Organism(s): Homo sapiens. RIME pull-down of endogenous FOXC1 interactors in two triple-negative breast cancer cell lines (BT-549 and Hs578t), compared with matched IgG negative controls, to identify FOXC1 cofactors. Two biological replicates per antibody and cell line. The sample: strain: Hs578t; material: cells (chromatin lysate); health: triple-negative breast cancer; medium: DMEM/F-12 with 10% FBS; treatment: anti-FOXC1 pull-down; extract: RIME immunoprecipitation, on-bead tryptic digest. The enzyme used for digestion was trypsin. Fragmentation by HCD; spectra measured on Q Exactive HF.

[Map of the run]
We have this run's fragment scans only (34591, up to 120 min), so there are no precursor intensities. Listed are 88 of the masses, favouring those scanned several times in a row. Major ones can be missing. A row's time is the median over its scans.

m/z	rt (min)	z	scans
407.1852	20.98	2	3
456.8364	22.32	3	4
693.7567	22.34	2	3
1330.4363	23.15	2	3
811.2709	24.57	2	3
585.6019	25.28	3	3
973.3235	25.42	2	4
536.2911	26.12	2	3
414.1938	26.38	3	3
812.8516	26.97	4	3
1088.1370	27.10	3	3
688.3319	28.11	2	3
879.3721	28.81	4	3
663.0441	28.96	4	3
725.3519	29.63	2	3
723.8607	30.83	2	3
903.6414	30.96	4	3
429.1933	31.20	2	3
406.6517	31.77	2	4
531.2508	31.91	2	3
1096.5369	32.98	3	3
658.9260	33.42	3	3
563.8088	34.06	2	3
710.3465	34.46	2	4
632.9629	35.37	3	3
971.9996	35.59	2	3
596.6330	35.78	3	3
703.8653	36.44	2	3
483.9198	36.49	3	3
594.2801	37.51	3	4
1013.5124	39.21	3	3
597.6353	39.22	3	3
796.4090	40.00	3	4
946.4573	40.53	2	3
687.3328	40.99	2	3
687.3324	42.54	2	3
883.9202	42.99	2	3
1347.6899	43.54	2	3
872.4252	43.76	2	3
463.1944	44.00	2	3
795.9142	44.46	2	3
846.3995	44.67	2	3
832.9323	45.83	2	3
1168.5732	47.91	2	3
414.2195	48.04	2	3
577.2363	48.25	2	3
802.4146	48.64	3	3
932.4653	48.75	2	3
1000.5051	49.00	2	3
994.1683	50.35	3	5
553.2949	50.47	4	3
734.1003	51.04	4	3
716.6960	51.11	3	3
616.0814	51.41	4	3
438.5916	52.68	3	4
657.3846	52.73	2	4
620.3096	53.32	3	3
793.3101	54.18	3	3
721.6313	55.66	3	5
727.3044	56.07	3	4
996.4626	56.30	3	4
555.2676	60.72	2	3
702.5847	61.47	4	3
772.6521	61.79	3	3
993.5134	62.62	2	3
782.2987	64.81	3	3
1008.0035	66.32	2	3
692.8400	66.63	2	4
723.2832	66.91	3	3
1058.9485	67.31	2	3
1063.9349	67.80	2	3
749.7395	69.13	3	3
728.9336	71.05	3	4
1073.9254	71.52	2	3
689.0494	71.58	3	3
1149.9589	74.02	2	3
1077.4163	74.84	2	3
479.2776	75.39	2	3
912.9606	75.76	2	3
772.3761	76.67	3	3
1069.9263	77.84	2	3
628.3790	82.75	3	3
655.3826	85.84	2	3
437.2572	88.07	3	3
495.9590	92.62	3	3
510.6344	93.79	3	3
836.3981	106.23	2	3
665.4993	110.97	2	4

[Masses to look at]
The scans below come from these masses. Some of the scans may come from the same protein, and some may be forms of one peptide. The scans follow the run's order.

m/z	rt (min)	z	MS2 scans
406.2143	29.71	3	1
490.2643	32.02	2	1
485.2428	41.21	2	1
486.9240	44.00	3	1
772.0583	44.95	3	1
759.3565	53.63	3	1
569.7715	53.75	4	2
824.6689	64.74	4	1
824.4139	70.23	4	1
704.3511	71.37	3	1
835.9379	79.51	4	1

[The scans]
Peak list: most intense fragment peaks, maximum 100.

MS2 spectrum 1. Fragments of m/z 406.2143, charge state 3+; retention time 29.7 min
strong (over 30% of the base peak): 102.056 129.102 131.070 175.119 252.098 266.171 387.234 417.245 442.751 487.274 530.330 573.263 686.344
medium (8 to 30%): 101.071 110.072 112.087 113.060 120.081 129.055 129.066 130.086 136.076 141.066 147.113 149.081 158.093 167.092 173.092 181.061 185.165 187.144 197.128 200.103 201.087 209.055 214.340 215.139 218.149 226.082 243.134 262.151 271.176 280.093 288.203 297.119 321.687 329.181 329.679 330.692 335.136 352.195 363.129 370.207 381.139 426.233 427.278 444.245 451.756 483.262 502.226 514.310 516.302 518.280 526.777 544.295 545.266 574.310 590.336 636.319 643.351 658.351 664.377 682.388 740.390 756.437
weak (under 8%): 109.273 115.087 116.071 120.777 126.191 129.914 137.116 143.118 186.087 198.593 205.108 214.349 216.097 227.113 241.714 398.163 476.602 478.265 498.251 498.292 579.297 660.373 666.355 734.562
Fragment assignments: a1 = 102.056; imm R-NH3 = 112.087; y1-NH3 = 158.093; y1 = 175.119; a2 = 216.097; b2-H2O = 226.082; y4++ = 266.171; y2-NH3 = 271.176; y2 = 288.203; b3-H2O = 297.119; y5-H2O++ = 321.687; y5++ = 330.692; y6++ = 387.234; y3-NH3 = 427.278; y7-H2O++ = 442.751; y7++ = 451.756; y8-H2O++ = 478.265; y8++ = 487.274; y4-NH3 = 514.310; y9++ = 544.295; y5-NH3 = 643.351; y5 = 660.373; y6-NH3 = 756.437
Candidate peptides:
1. ENAELESRIR (99%)
Further peaks fit a co-eluting peptide: ASREEILAQAK, charge 3, m/z 405.90; its peaks: y1 = 147.113; y2 = 218.149; y4 = 417.245; y5 = 530.330; b5 = 573.263; b6 = 686.344

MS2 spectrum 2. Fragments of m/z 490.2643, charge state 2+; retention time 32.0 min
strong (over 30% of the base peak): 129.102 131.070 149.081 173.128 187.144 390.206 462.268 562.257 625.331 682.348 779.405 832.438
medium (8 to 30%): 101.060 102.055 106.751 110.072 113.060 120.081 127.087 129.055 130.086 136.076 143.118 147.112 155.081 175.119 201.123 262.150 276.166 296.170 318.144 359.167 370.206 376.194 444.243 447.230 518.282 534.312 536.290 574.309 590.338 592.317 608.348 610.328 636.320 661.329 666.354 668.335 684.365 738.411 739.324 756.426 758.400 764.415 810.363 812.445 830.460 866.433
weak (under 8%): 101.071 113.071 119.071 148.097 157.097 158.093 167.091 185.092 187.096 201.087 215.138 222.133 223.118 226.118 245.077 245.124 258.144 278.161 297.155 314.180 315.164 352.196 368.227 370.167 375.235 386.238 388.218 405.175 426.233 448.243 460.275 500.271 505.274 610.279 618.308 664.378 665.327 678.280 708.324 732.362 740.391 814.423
Fragment assignments: imm Y = 136.076; y1-NH3 = 158.093; a2 = 173.128; y1 = 175.119; b2 = 201.123; y2 = 276.166; PGY internal = 318.144; y3 = 375.235; y7++ = 390.206; SPGY internal = 405.175; y4 = 462.268; y5 = 625.331; y6-NH3 = 665.327; y6 = 682.348; y7 = 779.405; y8 = 866.433
Candidate peptides:
1. ISPGYSVTR (99%)

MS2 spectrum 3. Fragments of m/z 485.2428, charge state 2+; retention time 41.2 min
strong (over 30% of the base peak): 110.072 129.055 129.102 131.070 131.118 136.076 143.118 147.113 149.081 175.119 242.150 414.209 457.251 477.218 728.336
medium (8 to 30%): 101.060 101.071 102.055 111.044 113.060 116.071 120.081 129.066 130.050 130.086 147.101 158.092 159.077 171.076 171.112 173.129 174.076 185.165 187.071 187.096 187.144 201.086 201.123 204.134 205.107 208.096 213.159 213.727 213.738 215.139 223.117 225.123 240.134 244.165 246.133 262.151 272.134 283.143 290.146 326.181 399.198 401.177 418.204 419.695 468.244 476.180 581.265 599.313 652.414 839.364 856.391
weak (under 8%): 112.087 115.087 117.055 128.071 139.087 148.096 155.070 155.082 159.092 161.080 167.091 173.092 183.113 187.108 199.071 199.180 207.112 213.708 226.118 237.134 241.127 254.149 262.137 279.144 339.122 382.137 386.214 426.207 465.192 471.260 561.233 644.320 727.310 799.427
Fragment assignments: imm Q = 101.071; imm R-NH3 = 112.087; imm F = 120.081; imm Y = 136.076; y1-NH3 = 158.092; y1 = 175.119; b2-NH3 = 225.123; b2 = 242.150; y2-H2O = 272.134; y2 = 290.146; y3-NH3 = 401.177; y3 = 418.204; y4 = 581.265; y5 = 728.336; y6-NH3 = 839.364; y6 = 856.391
Candidate peptides:
1. LQFYQN[+0.9840]R (95%)
Source protein: Keratin, type II cuticular Hb3 (KRT83, P78385) (or a close relative), a common contaminant

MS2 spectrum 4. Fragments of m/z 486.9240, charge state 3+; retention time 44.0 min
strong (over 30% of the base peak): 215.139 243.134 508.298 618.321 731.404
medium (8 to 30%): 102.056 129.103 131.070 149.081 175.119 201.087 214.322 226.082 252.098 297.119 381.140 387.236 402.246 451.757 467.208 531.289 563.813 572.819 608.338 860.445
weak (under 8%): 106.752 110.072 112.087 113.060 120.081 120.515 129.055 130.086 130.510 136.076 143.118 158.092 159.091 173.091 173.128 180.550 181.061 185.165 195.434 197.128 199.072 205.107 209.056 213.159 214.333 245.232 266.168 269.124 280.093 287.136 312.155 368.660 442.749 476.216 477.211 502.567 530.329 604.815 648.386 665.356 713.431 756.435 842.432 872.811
Fragment assignments: a1 = 102.056; imm R-NH3 = 112.087; y1-NH3 = 158.092; y1 = 175.119; b2-H2O = 226.082; a3 = 287.136; b3-H2O = 297.119; y6++ = 387.236; y7-H2O++ = 442.749; y7++ = 451.757; y8++ = 508.298; y4 = 530.329; y9-H2O++ = 563.813; y9++ = 572.819; y10++ = 608.338; y11++ = 665.356; y6-NH3 = 756.435
Candidate peptides:
1. ENAELESRILER (99%)
Further peaks fit a co-eluting peptide: IEISELNR, charge 2, m/z 487.27; its peaks: b2 = 243.134; y3 = 402.246; y4 = 531.289; y5 = 618.321; y6 = 731.404; y7 = 860.445

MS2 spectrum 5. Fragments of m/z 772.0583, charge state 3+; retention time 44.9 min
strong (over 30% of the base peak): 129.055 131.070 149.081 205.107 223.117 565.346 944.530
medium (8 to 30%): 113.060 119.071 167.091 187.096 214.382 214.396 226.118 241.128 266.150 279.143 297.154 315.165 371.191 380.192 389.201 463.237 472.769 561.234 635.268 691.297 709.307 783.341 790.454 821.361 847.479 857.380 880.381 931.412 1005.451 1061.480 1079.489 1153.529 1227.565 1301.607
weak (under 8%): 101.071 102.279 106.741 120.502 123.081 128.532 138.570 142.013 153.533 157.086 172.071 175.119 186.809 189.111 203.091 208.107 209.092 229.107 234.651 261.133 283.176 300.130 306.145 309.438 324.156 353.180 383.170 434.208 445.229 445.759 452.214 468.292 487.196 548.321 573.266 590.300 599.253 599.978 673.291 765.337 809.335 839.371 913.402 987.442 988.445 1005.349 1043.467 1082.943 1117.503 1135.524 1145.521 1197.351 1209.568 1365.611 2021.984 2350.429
Fragment assignments: a1 = 101.071; y1 = 175.119; b2-H2O = 208.107; b2-NH3 = 209.092; b2 = 226.118; y4++ = 234.651; y5++ = 283.176; b3-NH3 = 306.145; y4 = 468.292; y9++ = 472.769; y5-NH3 = 548.321; y5 = 565.346; y7 = 790.454; y8 = 847.479; y9 = 944.530
Candidate peptides:
1. QPPPAPPEQADGNAPGPQPPPVR (90%)
Source protein: Forkhead box protein C1 (FOXC1, Q12948)

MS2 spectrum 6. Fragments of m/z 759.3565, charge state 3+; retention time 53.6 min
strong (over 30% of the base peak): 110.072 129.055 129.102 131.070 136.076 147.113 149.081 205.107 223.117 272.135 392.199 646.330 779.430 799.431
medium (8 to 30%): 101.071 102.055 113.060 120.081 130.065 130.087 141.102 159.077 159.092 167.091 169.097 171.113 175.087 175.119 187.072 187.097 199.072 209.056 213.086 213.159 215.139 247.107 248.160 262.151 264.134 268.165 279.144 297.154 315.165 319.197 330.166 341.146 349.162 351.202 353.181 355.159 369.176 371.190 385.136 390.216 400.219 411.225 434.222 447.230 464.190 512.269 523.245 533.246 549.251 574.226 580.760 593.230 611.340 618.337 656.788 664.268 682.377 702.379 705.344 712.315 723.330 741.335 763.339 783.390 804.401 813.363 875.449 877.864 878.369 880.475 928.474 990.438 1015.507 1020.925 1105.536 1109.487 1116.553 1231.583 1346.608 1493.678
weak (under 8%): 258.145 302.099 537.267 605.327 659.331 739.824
Fragment assignments: imm E = 102.055; imm H = 110.072; imm F = 120.081; y1 = 175.119; ETV internal = 330.166; b6++ = 392.199; y7++ = 400.219; b8++ = 523.245; b9++ = 580.760; y5 = 605.327; a5 = 618.337; b5 = 646.330; y6 = 702.379; b6 = 783.390; y7 = 799.431; y8 = 928.474; y9 = 1015.507; y10 = 1116.553; y11 = 1231.583; y12 = 1346.608; y13 = 1493.678
Candidate peptides:
1. NRD[+14.0157]FVHFDDTSEPPTETVR (40%)
2. NR[+14.0157]DFVHFDDTSEPPTETVR (35%)
3. none of these (25%)
Too few site-determining ions to place the modification firmly.
Source protein: Alpha-2-macroglobulin (A2M, Q7SIH1, Bos taurus), a common contaminant, if the peptide is right

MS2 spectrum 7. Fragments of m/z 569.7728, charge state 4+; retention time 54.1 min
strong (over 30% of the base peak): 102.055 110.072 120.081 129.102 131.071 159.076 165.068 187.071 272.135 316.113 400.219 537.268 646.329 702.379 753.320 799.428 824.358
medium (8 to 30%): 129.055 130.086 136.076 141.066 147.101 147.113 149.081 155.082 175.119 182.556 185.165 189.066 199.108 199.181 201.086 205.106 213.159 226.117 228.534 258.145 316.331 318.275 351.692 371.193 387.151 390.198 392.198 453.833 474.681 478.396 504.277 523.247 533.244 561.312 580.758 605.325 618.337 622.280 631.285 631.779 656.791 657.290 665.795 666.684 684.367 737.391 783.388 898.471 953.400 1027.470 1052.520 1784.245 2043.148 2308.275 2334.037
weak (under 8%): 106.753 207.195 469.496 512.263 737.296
Fragment assignments: imm E = 102.055; imm H = 110.072; imm F = 120.081; y1 = 175.119; y6++ = 351.692; b6++ = 392.198; y7++ = 400.219; y4 = 504.277; b8++ = 523.247; b9++ = 580.758; y5 = 605.325; a5 = 618.337; b10-H2O++ = 622.280; b10++ = 631.285; b5 = 646.329; b11-H2O++ = 665.795; y6-H2O = 684.367; y6 = 702.379; b6 = 783.388; y7 = 799.428; b8-H2O = 1027.470
Candidate peptides:
1. NRD[+14.0157]FVHFDDTSEPPTETVR (50%)
2. NR[+14.0157]DFVHFDDTSEPPTETVR (30%)
3. none of these (20%)
Too few site-determining ions to place the modification firmly.
Source protein: Alpha-2-macroglobulin (A2M, Q7SIH1, Bos taurus), a common contaminant, if the peptide is right

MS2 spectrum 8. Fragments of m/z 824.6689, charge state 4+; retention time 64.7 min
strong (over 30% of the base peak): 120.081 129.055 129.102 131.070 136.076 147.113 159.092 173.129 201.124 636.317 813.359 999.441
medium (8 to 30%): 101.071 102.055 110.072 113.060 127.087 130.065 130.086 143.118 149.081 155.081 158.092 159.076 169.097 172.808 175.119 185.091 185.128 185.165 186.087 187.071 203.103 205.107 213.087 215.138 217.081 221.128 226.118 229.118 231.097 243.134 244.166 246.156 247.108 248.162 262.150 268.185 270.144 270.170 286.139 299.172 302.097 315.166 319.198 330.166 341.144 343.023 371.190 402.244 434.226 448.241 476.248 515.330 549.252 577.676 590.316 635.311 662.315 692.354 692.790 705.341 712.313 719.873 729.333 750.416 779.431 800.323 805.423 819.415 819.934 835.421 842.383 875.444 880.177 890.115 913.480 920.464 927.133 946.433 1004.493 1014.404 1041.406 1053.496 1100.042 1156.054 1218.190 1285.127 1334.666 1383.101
Fragment assignments: imm Q = 101.071; imm E = 102.055; imm H = 110.072; y1-NH3 = 158.092; a2 = 173.129; y1 = 175.119; b2 = 201.124; y2 = 246.156; b3 = 315.166; y4 = 476.248; y7 = 819.415; y23+++ = 890.115; y8 = 920.464; y19++ = 1100.042; y22++ = 1285.127; y23++ = 1334.666
Candidate peptides:
1. TVNALEVELQAQHN[+0.9840]LRDSLENTLTETEAR (35%)
2. TVNALEVELQAQHNLRDSLEN[+0.9840]TLTETEAR (35%)
3. TVNALEVELQAQ[+0.9840]HNLRDSLENTLTETEAR (15%)
4. none of these (15%)
Too few site-determining ions to place the modification firmly.

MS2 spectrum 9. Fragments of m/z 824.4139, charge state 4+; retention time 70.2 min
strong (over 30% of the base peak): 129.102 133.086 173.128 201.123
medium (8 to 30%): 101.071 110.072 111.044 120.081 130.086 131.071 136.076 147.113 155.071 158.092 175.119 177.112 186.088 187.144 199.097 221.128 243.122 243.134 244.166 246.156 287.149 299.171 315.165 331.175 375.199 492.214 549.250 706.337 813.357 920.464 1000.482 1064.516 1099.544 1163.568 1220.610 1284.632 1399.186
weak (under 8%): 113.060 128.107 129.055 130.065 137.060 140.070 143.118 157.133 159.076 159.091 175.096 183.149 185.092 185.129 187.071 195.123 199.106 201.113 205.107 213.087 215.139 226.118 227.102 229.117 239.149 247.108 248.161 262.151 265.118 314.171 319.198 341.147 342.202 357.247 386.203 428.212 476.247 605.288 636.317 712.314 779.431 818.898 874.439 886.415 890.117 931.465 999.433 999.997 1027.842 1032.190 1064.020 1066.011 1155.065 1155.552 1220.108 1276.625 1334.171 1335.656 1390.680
Fragment assignments: imm Q = 101.071; imm H = 110.072; y1-NH3 = 158.092; a2 = 173.128; y1 = 175.119; b2 = 201.123; y2 = 246.156; NAL internal = 299.171; ALE internal = 314.171; b3 = 315.165; LEV internal = 342.202; y3 = 375.199; b4 = 386.203; NALE internal = 428.212; y4 = 476.247; y5 = 605.288; y6 = 706.337; y15++ = 874.439; y8 = 920.464; y16++ = 931.465; y17++ = 999.997; y27+++ = 1032.190; y18++ = 1064.020; y18++ iso1 = 1064.516; y19++ = 1099.544; y20-NH3++ = 1155.065; y21++ = 1220.108; y21++ iso1 = 1220.610; y11 = 1276.625; y22++ = 1284.632; y23++ = 1334.171
Candidate peptides:
1. TVNALEVELQAQHNLRDSLENTLTETEAR (90%)

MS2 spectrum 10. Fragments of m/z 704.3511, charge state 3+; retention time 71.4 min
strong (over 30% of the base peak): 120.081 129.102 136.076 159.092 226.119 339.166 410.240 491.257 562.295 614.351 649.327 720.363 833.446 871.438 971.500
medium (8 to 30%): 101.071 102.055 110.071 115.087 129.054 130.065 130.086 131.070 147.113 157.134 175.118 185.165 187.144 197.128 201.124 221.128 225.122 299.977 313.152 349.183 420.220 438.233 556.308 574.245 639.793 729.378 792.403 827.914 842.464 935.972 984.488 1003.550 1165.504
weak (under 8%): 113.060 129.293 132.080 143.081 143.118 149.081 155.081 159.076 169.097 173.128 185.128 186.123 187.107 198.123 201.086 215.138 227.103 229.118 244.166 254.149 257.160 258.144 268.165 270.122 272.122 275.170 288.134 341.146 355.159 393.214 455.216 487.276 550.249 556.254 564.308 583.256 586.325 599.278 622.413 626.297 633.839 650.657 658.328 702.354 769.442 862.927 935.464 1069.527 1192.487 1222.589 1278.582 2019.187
Fragment assignments: imm Q = 101.071; y1 = 175.118; SGL internal = 258.144; SPQ internal = 313.152; y3 = 349.183; y4 = 420.220; y5 = 491.257; y6 = 562.295; b7 = 599.278; y7 = 649.327; y8-H2O = 702.354; y8 = 720.363; y17++ = 792.403; y18++ = 827.914; y9 = 833.446; y19-NH3++ = 862.927; y19++ = 871.438; y20++ = 935.464; y20++ iso1 = 935.972; y11 = 1003.550; b13 = 1165.504; b14 = 1278.582
Candidate peptides:
1. GSPQSAAAELSSGLLASAAASSR with a sodium ion in place of a proton (+21.982 Da); the site is not settled (90%)
Source protein: Forkhead box protein C1 (FOXC1, Q12948)

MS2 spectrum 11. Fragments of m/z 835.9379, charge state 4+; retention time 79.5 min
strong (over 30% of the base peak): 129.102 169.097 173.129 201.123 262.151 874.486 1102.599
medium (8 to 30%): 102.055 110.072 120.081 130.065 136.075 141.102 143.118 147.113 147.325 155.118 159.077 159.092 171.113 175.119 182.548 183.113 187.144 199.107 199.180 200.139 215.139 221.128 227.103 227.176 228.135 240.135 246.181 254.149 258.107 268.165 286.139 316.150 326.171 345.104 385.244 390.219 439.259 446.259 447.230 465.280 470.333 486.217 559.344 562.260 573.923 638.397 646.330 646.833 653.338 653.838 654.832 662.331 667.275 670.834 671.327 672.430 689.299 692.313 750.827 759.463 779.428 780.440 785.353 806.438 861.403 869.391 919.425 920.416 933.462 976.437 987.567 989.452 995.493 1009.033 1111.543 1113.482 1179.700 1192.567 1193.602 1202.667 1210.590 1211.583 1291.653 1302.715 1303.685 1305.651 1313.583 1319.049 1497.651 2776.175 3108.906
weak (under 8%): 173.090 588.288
Fragment assignments: imm E = 102.055; imm H = 110.072; y1-H2O = 129.102; y1 = 147.113; y2 = 246.181; y4 = 446.259; y5 = 559.344; b18+++ = 671.327; y6 = 672.430; y7 = 759.463; y8 = 874.486; y9 = 987.567; y10 = 1102.599; b20-NH3++ = 1111.543; b12-H2O = 1303.685
Candidate peptides:
1. IHQSVTDTNVILSMDNSRNLDLDSIIAEVK (90%)
Source protein: Keratin, type II cytoskeletal 2 epidermal (KRT2, P35908) (or a close relative), a common contaminant

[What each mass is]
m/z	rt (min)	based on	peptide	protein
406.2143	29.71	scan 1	ENAELESRIR	-
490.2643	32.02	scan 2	ISPGYSVTR	-
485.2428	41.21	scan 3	LQFYQN[+0.9840]R	KRT83 (or a close relative), a contaminant
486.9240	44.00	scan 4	ENAELESRILER	-
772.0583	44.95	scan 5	QPPPAPPEQADGNAPGPQPPPVR	FOXC1
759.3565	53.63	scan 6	NRD[+14.0157]FVHFDDTSEPPTETVR (only a guess)	A2M of Bos taurus, a contaminant, if the peptide is right
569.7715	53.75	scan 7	NRD[+14.0157]FVHFDDTSEPPTETVR (uncertain)	A2M of Bos taurus, a contaminant, if the peptide is right
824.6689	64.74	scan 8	TVNALEVELQAQHN[+0.9840]LRDSLENTLTETEAR (only a guess)	-
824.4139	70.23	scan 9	TVNALEVELQAQHNLRDSLENTLTETEAR	-
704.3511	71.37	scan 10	GSPQSAAAELSSGLLASAAASSR, carrying a sodium ion in place of a proton (+21.982 Da) at an undetermined site	FOXC1
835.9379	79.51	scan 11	IHQSVTDTNVILSMDNSRNLDLDSIIAEVK	KRT2 (or a close relative), a contaminant

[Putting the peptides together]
- Scans 5 and 10: 2 peptides of Forkhead box protein C1 (FOXC1, Q12948). These scans cover residues 200-222 and 319-341 of its 553 residues.